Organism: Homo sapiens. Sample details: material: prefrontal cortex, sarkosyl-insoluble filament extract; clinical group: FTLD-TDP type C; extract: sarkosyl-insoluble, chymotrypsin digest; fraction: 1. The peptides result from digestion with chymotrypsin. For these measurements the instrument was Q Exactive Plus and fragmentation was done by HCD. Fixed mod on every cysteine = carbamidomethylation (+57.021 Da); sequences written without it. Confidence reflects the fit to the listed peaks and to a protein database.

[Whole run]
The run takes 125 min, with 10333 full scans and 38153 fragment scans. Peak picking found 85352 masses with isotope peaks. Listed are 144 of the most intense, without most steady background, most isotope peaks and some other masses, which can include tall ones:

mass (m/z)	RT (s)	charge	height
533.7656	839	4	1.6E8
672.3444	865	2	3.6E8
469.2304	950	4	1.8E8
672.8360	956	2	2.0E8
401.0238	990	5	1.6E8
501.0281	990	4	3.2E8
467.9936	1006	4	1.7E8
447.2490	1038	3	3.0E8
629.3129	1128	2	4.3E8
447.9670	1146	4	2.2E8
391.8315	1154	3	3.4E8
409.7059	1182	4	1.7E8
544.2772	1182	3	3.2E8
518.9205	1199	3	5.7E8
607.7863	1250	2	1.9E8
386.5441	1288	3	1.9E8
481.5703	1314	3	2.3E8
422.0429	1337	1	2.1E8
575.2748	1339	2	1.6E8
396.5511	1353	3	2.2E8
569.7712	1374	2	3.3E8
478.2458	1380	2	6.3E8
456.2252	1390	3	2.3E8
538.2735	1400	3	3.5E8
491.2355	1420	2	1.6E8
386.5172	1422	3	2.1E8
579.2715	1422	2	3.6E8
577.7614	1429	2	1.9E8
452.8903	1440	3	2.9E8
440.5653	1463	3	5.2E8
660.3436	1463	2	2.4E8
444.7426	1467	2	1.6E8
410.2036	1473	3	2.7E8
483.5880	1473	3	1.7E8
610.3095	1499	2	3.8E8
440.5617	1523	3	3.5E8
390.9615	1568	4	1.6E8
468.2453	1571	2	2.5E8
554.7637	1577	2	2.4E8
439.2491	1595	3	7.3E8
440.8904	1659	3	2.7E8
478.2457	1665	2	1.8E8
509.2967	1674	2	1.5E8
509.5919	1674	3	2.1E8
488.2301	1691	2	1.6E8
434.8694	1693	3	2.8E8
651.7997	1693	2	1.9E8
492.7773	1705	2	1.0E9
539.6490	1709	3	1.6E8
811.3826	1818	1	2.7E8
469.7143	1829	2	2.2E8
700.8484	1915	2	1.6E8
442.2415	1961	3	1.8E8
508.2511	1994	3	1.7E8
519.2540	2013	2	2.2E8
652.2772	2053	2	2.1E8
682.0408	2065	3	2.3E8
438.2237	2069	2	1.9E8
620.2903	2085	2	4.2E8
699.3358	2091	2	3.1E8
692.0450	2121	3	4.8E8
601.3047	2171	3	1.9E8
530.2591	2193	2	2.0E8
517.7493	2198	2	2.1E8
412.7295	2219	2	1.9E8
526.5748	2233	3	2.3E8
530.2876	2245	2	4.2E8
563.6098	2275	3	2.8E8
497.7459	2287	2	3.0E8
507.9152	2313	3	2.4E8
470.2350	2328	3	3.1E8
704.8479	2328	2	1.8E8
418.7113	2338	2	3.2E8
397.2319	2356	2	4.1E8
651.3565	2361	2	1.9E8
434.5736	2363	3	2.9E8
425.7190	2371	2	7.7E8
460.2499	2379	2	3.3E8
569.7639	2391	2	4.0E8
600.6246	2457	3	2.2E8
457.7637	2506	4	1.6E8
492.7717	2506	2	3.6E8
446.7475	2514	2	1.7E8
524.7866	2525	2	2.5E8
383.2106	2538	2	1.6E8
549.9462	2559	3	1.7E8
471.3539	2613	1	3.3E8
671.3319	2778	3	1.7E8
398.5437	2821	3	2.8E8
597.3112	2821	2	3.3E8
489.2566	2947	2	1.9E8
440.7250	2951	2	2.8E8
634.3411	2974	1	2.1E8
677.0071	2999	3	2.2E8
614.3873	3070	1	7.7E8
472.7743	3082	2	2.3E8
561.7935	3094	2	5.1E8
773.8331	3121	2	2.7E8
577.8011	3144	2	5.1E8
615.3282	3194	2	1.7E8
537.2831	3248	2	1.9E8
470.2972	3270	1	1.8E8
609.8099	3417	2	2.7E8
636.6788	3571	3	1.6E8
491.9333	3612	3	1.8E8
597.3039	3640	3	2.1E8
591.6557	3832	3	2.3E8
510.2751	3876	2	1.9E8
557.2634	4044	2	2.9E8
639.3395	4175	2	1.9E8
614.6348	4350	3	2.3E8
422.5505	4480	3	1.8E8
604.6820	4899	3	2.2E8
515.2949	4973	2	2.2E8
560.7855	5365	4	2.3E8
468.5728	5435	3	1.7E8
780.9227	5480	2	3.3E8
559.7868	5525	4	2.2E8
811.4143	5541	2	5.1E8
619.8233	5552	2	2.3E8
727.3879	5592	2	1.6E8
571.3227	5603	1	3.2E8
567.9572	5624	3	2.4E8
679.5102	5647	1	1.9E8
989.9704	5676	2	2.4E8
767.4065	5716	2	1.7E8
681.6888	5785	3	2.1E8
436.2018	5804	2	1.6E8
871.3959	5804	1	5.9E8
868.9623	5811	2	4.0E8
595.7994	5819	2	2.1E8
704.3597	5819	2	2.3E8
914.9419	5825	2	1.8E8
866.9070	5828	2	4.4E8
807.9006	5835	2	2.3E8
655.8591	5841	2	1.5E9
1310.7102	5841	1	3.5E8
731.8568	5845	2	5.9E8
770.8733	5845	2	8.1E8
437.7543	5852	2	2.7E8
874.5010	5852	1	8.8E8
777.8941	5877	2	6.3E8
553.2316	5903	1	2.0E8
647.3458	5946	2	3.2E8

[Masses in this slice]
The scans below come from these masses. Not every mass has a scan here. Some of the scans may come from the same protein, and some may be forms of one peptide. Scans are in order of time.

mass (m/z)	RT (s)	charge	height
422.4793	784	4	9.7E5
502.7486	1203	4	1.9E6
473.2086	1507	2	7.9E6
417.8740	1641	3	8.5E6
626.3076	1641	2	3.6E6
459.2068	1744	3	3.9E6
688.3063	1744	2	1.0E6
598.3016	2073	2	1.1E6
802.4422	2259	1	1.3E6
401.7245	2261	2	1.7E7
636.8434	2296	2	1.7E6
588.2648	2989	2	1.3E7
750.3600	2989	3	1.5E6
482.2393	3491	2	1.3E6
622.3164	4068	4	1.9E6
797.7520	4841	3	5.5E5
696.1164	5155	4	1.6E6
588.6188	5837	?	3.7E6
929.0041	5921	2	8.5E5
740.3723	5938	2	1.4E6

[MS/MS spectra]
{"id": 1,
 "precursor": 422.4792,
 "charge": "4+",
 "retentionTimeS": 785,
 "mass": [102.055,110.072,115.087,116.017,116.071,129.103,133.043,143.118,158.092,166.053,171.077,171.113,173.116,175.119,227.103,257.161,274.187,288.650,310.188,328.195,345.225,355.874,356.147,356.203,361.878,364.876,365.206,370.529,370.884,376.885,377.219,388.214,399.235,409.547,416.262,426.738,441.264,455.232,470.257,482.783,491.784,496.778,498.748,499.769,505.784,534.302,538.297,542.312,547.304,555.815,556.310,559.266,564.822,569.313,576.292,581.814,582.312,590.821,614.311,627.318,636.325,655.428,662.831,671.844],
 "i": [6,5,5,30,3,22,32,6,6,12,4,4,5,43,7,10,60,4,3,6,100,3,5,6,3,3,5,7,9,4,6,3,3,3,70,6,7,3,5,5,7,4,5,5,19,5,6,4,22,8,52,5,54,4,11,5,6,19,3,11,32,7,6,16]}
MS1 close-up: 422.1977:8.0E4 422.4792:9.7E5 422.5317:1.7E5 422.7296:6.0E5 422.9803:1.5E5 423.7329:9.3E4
Peak identities: 345.225 y3; 416.262 y4; 274.187 y2; 556.310 b9 2+; 175.119 y1; 636.325 b10 2+; 133.043 immonium C(cam); 547.304 b9-H2O 2+; 505.784 b8 2+; 671.844 b11 2+; 576.292 y5; 627.318 b10-H2O 2+; 257.161 y2-NH3; 227.103 internal PE; 441.264 b7 2+; 655.428 b5; 143.118 internal AV-CO; 102.055 immonium E; 158.092 y1-NH3; 328.195 y3-NH3; 173.116 y3 2+; 356.147 internal PEE; 559.266 y5-NH3; 171.113 internal AV; 496.778 b8-H2O 2+; 288.650 y5 2+; 399.235 y4-NH3
Possible identities:
- IKREKPEETCAAVR: 0.90

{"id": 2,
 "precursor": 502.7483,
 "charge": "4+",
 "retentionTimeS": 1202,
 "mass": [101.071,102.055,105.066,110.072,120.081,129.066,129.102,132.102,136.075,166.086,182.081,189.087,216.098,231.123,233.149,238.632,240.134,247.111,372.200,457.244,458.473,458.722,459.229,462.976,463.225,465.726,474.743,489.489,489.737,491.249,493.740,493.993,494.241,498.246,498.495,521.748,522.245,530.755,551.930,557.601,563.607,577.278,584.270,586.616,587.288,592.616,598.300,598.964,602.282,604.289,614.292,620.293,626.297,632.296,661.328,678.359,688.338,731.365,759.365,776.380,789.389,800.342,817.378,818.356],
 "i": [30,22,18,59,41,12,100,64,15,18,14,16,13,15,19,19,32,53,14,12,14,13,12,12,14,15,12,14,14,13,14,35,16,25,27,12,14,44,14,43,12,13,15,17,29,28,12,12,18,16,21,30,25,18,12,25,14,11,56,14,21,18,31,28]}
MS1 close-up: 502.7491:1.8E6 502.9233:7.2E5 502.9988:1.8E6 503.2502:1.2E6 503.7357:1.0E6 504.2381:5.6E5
Peak identities: 132.102 y1; 110.072 immonium H; 530.755 b9 2+; 120.081 immonium F; 817.378 b7; 101.071 immonium Q; 587.288 b5; 592.616 b15 3+; 498.495 parent-NH3 4+; 626.297 b16 3+; 498.246 parent-H2O 4+; 102.055 immonium E; 789.389 a7; 233.149 y2; 604.289 b10 2+; 522.245 b9-NH3 2+; 688.338 b6; 776.380 b13 2+; 372.200 b3; 216.098 b2; 457.244 y4; 598.300 y15 3+; 521.748 b9-H2O 2+; 563.607 b14 3+; 474.743 y8 2+; 459.229 b4
Possible identities:
- SQRSQTEKDFSEKHSTL: 0.99
Source protein: Iron-sulfur cluster co-chaperone protein HscB (HSCB, Q8IWL3)

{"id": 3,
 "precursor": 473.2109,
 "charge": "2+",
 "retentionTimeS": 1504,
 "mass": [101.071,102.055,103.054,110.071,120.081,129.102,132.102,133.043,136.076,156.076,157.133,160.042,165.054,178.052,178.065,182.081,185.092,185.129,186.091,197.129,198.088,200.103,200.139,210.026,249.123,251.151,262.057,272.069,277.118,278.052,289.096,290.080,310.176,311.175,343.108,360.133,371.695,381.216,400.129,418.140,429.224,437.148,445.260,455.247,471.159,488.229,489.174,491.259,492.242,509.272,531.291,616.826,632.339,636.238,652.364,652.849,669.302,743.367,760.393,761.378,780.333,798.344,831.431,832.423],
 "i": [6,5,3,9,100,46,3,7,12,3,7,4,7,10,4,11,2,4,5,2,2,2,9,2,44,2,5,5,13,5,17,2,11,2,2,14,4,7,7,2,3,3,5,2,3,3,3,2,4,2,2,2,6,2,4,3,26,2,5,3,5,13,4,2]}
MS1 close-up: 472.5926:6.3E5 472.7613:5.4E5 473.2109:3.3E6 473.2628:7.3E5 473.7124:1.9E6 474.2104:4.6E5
Peak identities: 120.081 immonium F; 249.123 a2; 669.302 y5; 289.096 internal CQ; 360.133 internal CQA; 277.118 b2; 798.344 y6; 136.076 immonium Y; 182.081 y1; 310.176 y2; 200.139 internal AK; 133.043 immonium C(cam); 400.129 internal ECQ-H2O; 381.216 y3; 101.071 immonium Q; 102.055 immonium E; 272.069 internal EC-H2O; 780.333 y6-H2O; 492.242 y4-NH3; 488.229 internal CQAK; 437.148 b3; 489.174 internal ECQA; 509.272 y4; 418.140 internal ECQ; 636.238 b5; 200.103 internal QA; 491.259 y4-H2O; 290.080 internal EC
Possible identities:
- FECQAKY: 0.99
Source protein: Tubulin-folding cofactor B (TBCB, Q99426)

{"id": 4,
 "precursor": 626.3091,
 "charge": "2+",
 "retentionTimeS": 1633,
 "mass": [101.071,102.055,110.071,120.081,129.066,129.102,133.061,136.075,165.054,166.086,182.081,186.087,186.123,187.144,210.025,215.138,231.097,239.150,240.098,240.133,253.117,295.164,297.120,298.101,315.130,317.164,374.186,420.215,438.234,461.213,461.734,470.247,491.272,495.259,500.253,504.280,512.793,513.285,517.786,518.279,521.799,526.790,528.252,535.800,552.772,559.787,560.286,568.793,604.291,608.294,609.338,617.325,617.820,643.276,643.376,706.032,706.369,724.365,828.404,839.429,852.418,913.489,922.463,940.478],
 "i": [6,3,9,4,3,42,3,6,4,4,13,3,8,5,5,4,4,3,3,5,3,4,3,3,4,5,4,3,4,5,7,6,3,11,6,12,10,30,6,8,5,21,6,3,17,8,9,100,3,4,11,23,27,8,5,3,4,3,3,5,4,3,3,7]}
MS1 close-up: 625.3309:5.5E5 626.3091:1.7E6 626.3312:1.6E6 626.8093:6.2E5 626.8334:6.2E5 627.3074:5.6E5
Peak identities: 568.793 y9 2+; 609.338 y5; 560.286 y9-NH3 2+; 559.787 y9-H2O 2+; 643.276 b5; 500.253 b8 2+; 101.071 immonium Q; 528.252 b4; 852.418 y7; 166.086 y1; 120.081 immonium F; 253.117 y2; 724.365 y6
Possible identities:
- DQRQDTVRSF: 0.99
Source protein: Tubulin-folding cofactor B (TBCB, Q99426)

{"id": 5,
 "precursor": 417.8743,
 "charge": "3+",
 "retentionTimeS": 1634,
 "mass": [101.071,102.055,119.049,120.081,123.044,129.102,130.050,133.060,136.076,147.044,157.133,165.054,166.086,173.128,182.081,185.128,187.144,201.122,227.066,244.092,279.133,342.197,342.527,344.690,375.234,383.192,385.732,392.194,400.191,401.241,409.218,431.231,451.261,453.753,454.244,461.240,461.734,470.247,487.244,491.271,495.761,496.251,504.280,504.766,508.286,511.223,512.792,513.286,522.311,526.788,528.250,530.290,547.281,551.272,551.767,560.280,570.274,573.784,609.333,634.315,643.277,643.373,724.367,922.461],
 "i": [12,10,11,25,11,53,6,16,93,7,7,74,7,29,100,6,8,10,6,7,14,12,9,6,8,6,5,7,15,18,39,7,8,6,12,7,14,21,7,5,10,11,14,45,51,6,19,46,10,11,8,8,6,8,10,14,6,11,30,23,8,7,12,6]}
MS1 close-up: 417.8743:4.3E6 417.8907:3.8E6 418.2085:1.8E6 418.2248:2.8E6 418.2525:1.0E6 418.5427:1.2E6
The same neutral mass as scan 4, at another charge and at about the same time. Recurring here: scan 4's b4, b5, y1, y5 and y6.
Peak identities: 508.286 y4; 504.766 y8 2+; 409.218 y3; 609.333 y5; 120.081 immonium F; 400.191 b3; 560.280 y9-NH3 2+; 101.071 immonium Q; 724.367 y6; 496.251 y8-NH3 2+; 495.761 y8-H2O 2+; 528.250 b4; 643.277 b5; 244.092 b2; 392.194 y3-NH3; 166.086 y1; 511.223 b4-NH3; 227.066 b2-NH3
Possible identities:
- DQRQDTVRSF: 0.99
Source protein: Tubulin-folding cofactor B (TBCB, Q99426)

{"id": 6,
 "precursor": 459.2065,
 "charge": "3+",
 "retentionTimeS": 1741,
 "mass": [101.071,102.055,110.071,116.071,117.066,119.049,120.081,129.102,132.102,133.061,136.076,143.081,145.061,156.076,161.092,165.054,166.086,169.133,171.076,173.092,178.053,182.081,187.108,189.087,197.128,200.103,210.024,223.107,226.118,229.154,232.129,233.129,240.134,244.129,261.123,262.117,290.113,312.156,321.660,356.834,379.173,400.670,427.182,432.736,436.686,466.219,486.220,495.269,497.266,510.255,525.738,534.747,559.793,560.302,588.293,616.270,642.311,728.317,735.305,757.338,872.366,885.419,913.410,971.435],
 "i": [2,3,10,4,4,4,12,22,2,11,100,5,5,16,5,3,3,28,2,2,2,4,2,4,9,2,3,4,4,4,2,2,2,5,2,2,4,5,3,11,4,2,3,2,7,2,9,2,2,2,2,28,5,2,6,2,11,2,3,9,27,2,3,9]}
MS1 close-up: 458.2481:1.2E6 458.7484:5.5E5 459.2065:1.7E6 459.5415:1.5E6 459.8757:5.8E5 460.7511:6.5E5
Peak identities: 136.076 immonium Y; 169.133 internal PV-CO; 534.747 y9 2+; 872.366 y7; 156.076 y1; 356.834 y9 3+; 642.311 y5; 110.071 immonium H; 197.128 internal PV; 486.220 y8 2+; 971.435 y8; 757.338 y6; 436.686 y7 2+; 312.156 internal PVD; 145.061 b2; 117.066 a2; 290.113 b3-H2O; 379.173 y6 2+; 427.182 internal PVDD; 321.660 y5 2+; 233.129 internal YP-CO; 525.738 y9-H2O 2+; 261.123 internal YP
Possible identities:
- GSYPVDDGCRIH: 0.99
Source protein: Tubulin-folding cofactor B (TBCB, Q99426)

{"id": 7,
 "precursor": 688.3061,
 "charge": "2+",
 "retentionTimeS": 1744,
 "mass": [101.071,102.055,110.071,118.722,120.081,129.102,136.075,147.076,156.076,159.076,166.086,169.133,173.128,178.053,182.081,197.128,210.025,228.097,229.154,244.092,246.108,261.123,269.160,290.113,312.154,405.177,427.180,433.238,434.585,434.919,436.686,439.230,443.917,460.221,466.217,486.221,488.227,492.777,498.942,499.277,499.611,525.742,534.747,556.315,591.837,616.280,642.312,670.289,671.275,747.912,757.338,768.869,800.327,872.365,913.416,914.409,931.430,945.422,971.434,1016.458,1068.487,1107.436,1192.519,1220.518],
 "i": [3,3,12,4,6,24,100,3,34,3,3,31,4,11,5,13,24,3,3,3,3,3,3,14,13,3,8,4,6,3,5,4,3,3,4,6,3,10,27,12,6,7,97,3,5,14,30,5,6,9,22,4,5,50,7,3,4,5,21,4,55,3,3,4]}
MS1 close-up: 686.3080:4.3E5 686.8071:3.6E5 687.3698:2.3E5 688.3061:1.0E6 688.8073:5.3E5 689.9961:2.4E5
The same neutral mass as scan 6, at another charge and at about the same time. The peaks in common include that scan's y1, y5, y6, y7, y7 2+, y8, y8 2+ and y9 2+.
Peak identities: 136.075 immonium Y; 534.747 y9 2+; 1068.487 y9; 872.365 y7; 156.076 y1; 169.133 internal PV-CO; 642.312 y5; 757.338 y6; 971.434 y8; 616.280 y10 2+; 290.113 b3-H2O; 197.128 internal PV; 312.154 internal PVD; 110.071 immonium H; 427.180 internal PVDD; 525.742 y9-H2O 2+; 486.221 y8 2+; 436.686 y7 2+; 405.177 b4; 261.123 internal YP; 269.160 y2
Possible identities:
- GSYPVDDGCRIH: 0.99
Source protein: Tubulin-folding cofactor B (TBCB, Q99426)

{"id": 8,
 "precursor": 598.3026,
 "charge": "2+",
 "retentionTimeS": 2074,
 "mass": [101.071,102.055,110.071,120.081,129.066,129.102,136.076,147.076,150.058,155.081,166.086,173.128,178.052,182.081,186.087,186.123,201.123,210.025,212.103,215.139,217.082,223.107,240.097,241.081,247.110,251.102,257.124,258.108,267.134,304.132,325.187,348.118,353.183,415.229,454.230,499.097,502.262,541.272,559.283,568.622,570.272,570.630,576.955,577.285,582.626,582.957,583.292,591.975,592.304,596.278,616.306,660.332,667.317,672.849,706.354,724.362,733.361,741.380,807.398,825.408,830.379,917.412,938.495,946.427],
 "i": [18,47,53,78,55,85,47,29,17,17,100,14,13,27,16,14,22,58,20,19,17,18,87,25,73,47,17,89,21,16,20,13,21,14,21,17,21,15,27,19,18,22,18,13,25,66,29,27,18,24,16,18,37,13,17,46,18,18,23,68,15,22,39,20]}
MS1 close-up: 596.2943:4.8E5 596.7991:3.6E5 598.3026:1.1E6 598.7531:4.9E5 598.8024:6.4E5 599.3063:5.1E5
Peak identities: -
Possible identities: none found

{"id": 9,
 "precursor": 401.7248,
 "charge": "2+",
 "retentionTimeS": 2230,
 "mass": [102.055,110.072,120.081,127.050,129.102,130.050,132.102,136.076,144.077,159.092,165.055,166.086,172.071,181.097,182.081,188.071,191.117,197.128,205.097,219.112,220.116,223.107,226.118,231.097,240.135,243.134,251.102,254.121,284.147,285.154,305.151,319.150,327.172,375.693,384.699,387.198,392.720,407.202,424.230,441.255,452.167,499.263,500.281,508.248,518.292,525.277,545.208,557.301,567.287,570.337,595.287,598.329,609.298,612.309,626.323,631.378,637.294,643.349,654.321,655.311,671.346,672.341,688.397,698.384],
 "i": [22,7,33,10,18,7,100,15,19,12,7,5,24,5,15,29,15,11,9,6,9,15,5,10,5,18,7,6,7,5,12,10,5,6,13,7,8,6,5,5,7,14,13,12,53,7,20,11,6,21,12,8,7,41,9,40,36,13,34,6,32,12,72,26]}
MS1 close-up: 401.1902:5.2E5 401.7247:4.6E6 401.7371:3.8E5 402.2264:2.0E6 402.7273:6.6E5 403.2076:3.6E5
Peak identities: 132.102 y1; 688.397 y6; 518.292 y4; 631.378 y5; 654.321 b6-NH3; 671.346 b6; 172.071 b2; 102.055 immonium E; 144.077 a2; 243.134 y2-H2O; 643.349 a6; 500.281 y4-H2O; 231.097 internal TE; 392.720 parent-H2O 2+; 387.198 internal RTE; 525.277 b5-NH3; 424.230 b4-NH3; 441.255 b4; 327.172 b6-H2O 2+; 285.154 b3
Possible identities:
- NGLRTEL: 0.99
Source protein: Dehydrogenase/reductase SDR family member 7 (DHRS7, Q9Y394)

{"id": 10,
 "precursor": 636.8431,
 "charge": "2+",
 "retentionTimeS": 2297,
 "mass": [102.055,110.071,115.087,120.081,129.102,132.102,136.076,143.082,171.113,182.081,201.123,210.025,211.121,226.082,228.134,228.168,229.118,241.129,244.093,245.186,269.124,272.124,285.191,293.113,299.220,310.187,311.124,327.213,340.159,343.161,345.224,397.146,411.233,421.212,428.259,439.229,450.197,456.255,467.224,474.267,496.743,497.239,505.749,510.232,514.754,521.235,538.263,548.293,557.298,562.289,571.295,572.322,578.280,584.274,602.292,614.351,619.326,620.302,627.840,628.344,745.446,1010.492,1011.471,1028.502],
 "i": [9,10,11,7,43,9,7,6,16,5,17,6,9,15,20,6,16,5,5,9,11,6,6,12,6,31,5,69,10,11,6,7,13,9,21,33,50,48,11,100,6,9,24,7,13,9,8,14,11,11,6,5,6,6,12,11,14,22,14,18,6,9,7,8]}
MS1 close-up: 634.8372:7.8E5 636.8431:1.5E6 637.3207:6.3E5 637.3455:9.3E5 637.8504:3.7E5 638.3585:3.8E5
Peak identities: 505.749 b9-H2O 2+; 628.344 parent-H2O 2+ iso1; 226.082 b2-H2O; 627.840 parent-H2O 2+; 514.754 b9 2+; 562.289 b10-H2O 2+; 245.186 y2; 102.055 a1; 1010.492 b9-H2O; 132.102 y1; 1028.502 b9; 397.146 b4-H2O; 510.232 b5-H2O; 1011.471 b9-NH3; 571.295 b10 2+; 745.446 y6; 244.093 b2; 572.322 y10 2+
Possible identities:
- ENGNLKEKDIL: 0.99
Source protein: Dehydrogenase/reductase SDR family member 7 (DHRS7, Q9Y394)

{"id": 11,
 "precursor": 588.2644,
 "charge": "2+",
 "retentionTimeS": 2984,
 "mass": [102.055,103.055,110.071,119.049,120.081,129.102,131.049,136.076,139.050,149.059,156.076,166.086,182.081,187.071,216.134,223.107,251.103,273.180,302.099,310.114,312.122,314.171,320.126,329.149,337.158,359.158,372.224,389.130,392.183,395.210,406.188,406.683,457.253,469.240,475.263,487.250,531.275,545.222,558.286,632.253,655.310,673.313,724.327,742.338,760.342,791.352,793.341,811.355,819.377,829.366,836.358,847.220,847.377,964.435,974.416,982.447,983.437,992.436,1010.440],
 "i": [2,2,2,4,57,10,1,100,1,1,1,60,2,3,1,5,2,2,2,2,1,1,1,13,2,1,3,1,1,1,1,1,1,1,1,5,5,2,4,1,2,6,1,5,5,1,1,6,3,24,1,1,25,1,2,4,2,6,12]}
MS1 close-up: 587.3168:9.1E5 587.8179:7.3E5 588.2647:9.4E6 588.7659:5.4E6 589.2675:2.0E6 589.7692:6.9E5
Peak identities: 136.076 immonium Y; 166.086 y1; 120.081 immonium F; 847.377 b9; 829.366 b9-H2O; 329.149 y2; 1010.440 b10; 673.313 b7; 992.436 b10-H2O; 223.107 internal SY-CO; 487.250 b5; 760.342 b8; 742.338 b8-H2O; 558.286 b6; 982.447 a10; 819.377 a9; 187.071 internal DA; 372.224 b4; 302.099 internal DAD; 251.103 internal SY; 337.158 b7 2+; 469.240 b5-H2O; 389.130 internal DADS; 216.134 b2; 359.158 internal SGVD
Possible identities:
- KSGVDADSSYF: 0.99
Source protein: Dehydrogenase/reductase SDR family member 7 (DHRS7, Q9Y394)

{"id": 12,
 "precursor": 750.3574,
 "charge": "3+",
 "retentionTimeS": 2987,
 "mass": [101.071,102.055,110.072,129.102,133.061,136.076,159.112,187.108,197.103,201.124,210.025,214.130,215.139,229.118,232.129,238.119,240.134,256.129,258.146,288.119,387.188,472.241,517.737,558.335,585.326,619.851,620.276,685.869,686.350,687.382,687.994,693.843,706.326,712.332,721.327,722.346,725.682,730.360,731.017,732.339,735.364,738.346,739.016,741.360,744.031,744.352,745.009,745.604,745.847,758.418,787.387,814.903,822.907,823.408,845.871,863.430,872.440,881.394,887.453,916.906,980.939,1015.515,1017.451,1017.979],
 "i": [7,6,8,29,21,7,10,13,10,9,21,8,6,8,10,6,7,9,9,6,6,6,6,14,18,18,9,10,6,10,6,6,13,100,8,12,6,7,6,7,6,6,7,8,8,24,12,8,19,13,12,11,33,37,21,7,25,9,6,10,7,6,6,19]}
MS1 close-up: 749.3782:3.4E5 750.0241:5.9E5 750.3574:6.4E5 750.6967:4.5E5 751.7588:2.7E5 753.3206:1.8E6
Peak identities: 744.352 parent-NH3 3+; 845.871 b14 2+; 745.847 b12 2+; 1017.979 y17 2+; 558.335 y5; 758.418 y7; 814.903 y14 2+; 197.103 b2-NH3; 687.382 y6; 916.906 b16 2+; 685.869 y12 2+; 620.276 b5; 881.394 b15 2+; 744.031 parent-H2O 3+; 214.130 b2; 136.076 immonium Y; 101.071 immonium Q; 980.939 b17 2+; 517.737 b8 2+; 887.453 y8; 1017.451 b8-NH3; 1015.515 y9; 102.055 immonium E; 731.017 y18 3+
Possible identities:
- GRYNEEERAQQEAEAAQRL via the M+1 peak: 0.90
Source protein: Tubulin-folding cofactor B (TBCB, Q99426)

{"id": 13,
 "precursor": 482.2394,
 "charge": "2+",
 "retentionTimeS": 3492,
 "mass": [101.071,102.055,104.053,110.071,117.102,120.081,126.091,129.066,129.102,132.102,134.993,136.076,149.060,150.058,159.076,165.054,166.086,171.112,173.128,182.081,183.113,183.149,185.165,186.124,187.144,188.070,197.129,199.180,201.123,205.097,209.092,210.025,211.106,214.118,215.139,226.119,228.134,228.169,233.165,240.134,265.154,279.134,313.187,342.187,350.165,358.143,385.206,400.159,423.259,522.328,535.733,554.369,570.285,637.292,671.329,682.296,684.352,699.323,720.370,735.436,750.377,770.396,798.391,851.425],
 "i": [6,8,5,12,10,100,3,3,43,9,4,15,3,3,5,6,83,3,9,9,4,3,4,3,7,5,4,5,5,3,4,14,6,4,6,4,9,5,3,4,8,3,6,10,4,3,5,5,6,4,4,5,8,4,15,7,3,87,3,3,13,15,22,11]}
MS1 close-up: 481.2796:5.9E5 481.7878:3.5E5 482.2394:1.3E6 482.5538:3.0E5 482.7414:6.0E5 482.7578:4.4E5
Peak identities: 120.081 immonium F; 699.323 b6; 166.086 y1; 798.391 b7; 770.396 a7; 671.329 a6; 342.187 b3; 265.154 y2; 570.285 b5; 102.055 immonium E; 682.296 b6-NH3; 104.053 immonium M; 350.165 b6 2+; 358.143 internal PME
Possible identities:
- NARPMEVF: 0.95
Source protein: Small COPII coat GTPase SAR1A (SAR1A, Q9NR31)

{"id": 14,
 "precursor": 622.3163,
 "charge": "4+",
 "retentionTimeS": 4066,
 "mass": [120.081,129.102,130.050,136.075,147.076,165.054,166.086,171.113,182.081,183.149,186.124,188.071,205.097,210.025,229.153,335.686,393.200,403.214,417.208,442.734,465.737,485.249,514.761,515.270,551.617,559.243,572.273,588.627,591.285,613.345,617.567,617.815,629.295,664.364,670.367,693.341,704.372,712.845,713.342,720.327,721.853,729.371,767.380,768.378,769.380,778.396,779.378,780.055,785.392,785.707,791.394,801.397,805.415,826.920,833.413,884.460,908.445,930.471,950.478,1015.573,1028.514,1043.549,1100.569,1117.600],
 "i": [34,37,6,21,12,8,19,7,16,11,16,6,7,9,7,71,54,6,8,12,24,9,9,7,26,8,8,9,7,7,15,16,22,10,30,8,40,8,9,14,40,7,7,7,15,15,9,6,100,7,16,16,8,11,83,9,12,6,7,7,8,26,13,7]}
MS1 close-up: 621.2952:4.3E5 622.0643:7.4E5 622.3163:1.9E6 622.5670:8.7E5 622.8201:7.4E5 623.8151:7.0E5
Peak identities: 785.392 y6; 833.413 b7; 335.686 y5 2+; 393.200 y6 2+; 721.853 y13 2+; 704.372 b6; 120.081 immonium F; 670.367 y5; 1043.549 b9; 551.617 y15 3+; 465.737 b8 2+; 629.295 y11 2+; 136.075 immonium Y; 166.086 y1; 617.815 parent-NH3 4+; 186.124 internal GK; 801.397 b15 2+; 791.394 y21 3+; 617.567 parent-H2O 4+; 778.396 y14 2+; 1100.569 b10; 908.445 b17 2+; 442.734 y7 2+; 826.920 y15 2+; 713.342 y13-NH3 2+; 485.249 y3; 514.761 y9 2+; 884.460 y7; 1028.514 y9; 805.415 a7; 417.208 b7 2+; 693.341 y12 2+; 572.273 y10 2+; 712.845 y13-H2O 2+; 729.371 b13 2+; 171.113 b2; 613.345 y4; 930.471 b8
Possible identities:
- IGVRYDEPLGKNDGSVN[Deamidated]GKRYF via the M+1 peak: 0.90
Source protein: Tubulin-folding cofactor B (TBCB, Q99426)

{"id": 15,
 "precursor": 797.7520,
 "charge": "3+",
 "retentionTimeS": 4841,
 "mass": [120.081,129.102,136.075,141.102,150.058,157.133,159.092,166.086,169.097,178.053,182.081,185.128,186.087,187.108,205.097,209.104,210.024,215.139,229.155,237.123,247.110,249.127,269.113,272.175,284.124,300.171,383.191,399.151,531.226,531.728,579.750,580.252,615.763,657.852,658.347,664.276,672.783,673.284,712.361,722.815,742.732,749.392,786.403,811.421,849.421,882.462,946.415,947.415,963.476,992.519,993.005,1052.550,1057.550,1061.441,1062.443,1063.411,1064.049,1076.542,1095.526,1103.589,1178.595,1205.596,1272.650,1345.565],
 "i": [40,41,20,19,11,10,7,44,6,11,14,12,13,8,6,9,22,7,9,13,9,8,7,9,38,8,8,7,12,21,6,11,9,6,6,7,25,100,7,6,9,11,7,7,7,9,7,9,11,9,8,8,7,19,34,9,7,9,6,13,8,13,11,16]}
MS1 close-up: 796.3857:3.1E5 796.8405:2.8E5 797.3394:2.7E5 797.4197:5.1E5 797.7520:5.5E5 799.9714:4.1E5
Peak identities: 166.086 y1; 120.081 immonium F; 1205.596 y10; 186.087 b2; 963.476 y8; 1076.542 y9; 1052.550 y19 2+; 849.421 y7; 1057.550 b11; 658.347 y11-H2O 2+; 657.852 b13 2+
Possible identities:
- GQTTGKGNVTLKELNARPMEVF via the M+1 peak: 0.65
- GQTTGKGN[Deamidated]VTLKELNARPMEVF: 0.25
Source protein: Small COPII coat GTPase SAR1A (SAR1A, Q9NR31)

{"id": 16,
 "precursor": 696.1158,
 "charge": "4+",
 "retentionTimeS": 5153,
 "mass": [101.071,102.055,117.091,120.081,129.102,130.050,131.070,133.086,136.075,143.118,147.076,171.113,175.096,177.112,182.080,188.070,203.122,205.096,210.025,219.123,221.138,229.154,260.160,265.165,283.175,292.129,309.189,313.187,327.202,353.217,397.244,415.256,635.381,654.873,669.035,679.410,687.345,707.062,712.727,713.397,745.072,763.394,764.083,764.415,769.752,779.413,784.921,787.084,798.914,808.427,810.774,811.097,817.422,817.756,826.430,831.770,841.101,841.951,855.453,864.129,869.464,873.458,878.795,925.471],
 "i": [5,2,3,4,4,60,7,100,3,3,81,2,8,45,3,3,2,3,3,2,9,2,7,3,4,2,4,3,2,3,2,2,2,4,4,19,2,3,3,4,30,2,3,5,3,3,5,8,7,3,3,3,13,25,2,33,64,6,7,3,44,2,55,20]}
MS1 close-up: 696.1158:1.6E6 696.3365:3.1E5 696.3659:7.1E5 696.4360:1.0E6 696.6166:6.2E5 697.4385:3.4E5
Peak identities: -
Possible identities: none found

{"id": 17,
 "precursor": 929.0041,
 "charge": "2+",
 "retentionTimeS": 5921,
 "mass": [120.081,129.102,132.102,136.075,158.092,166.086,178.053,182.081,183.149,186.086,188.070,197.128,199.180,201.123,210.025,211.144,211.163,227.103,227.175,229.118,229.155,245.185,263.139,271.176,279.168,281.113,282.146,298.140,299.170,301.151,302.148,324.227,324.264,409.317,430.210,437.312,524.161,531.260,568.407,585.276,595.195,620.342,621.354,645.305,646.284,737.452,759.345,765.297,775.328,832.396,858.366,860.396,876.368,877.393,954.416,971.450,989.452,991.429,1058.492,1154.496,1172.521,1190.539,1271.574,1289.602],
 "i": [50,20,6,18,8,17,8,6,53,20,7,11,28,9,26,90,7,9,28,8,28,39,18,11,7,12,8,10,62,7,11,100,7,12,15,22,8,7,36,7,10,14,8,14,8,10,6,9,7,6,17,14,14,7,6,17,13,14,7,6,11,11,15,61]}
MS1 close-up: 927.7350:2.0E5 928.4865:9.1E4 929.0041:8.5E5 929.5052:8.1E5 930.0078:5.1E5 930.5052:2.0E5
Peak identities: 324.227 internal PIL; 299.170 b3; 1289.602 b12; 245.185 y2; 568.407 y5; 227.175 y2-H2O; 437.312 internal PILI; 186.086 b2; 858.366 b8-H2O; 971.450 b9-H2O; 1271.574 b12-H2O; 430.210 b4; 876.368 b8; 989.452 b9; 271.176 a3; 1172.521 b11-H2O; 1190.539 b11; 158.092 a2; 282.146 b3-NH3; 646.284 b6; 1058.492 b10-H2O; 301.151 internal SNV; 531.260 b5; 775.328 b7; 132.102 y1
Possible identities:
- NALMTDETISNVPILIL: 0.99
Source protein: Small COPII coat GTPase SAR1A (SAR1A, Q9NR31)

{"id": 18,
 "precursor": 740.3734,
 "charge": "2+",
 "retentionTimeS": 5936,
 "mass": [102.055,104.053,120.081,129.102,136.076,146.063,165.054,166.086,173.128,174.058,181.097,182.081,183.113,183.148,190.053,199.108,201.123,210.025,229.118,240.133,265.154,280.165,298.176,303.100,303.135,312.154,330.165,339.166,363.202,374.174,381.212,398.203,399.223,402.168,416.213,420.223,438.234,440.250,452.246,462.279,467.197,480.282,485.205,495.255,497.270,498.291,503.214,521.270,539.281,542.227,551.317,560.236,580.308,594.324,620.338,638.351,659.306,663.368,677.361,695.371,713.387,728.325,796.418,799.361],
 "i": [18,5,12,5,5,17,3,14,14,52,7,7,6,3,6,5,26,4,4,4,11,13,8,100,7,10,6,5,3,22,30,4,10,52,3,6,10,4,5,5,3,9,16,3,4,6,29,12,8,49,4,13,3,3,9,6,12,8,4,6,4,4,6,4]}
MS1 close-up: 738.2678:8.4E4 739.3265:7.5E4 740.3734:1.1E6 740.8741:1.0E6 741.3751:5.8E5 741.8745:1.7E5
Peak identities: 303.100 b2; 174.058 b1; 402.168 b3; 542.227 b5-H2O; 503.214 b4; 201.123 internal VT; 374.174 a3; 102.055 immonium E; 146.063 a1; 485.205 b4-H2O; 173.128 internal VT-CO; 166.086 y1; 280.165 internal PTV-H2O; 560.236 b5; 120.081 immonium F; 659.306 b6; 265.154 y2; 312.154 internal EVT-H2O; 399.223 internal PTVT; 663.368 y6; 298.176 internal PTV; 181.097 internal PT-H2O; 330.165 internal EVT; 183.113 internal VT-H2O; 498.291 internal PTVTV; 199.108 internal PT; 104.053 immonium M; 728.325 b7-H2O; 799.361 b8-H2O; 229.118 internal EV
Possible identities:
- [Acetyl]-MEVTGVSAPTVTVF: 0.99
Source protein: Tubulin-folding cofactor B (TBCB, Q99426)

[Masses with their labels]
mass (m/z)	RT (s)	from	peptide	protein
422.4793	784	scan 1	IKREKPEETCAAVR	-
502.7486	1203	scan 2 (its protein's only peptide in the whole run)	SQRSQTEKDFSEKHSTL	HSCB (rests on one peptide)
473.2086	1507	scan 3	FECQAKY	TBCB
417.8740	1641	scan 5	DQRQDTVRSF	TBCB
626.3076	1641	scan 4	DQRQDTVRSF	TBCB
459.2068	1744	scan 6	GSYPVDDGCRIH	TBCB
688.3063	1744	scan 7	GSYPVDDGCRIH	TBCB
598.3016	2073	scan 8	unknown	-
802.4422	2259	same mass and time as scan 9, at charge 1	NGLRTEL	DHRS7
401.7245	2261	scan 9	NGLRTEL	DHRS7
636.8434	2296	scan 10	ENGNLKEKDIL	DHRS7
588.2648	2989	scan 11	KSGVDADSSYF	DHRS7
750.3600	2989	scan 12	GRYNEEERAQQEAEAAQRL via the M+1 peak	TBCB
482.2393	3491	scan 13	NARPMEVF	SAR1A
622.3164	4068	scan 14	IGVRYDEPLGKNDGSVN[Deamidated]GKRYF via the M+1 peak	TBCB
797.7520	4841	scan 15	GQTTGKGNVTLKELNARPMEVF via the M+1 peak (uncertain)	SAR1A
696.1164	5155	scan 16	unknown	-
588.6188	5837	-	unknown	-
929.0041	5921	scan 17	NALMTDETISNVPILIL	SAR1A
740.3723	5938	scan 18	[Acetyl]-MEVTGVSAPTVTVF	TBCB

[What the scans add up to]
- Scans 3, 4, 5, 6, 7, 12, 14 and 18: 6 peptides of Tubulin-folding cofactor B (TBCB, Q99426). These scans cover residues 1-14, 75-86, 115-124, 131-149 and 193-220 of its 244 residues.
- Scans 9, 10 and 11: 3 peptides of Dehydrogenase/reductase SDR family member 7 (DHRS7, Q9Y394). These scans cover residues 96-106, 215-221 and 321-331 of its 339 residues.
- Scans 13, 15 and 17: 3 peptides of Small COPII coat GTPase SAR1A (SAR1A, Q9NR31). These scans cover residues 116-132 and 155-176 of its 198 residues.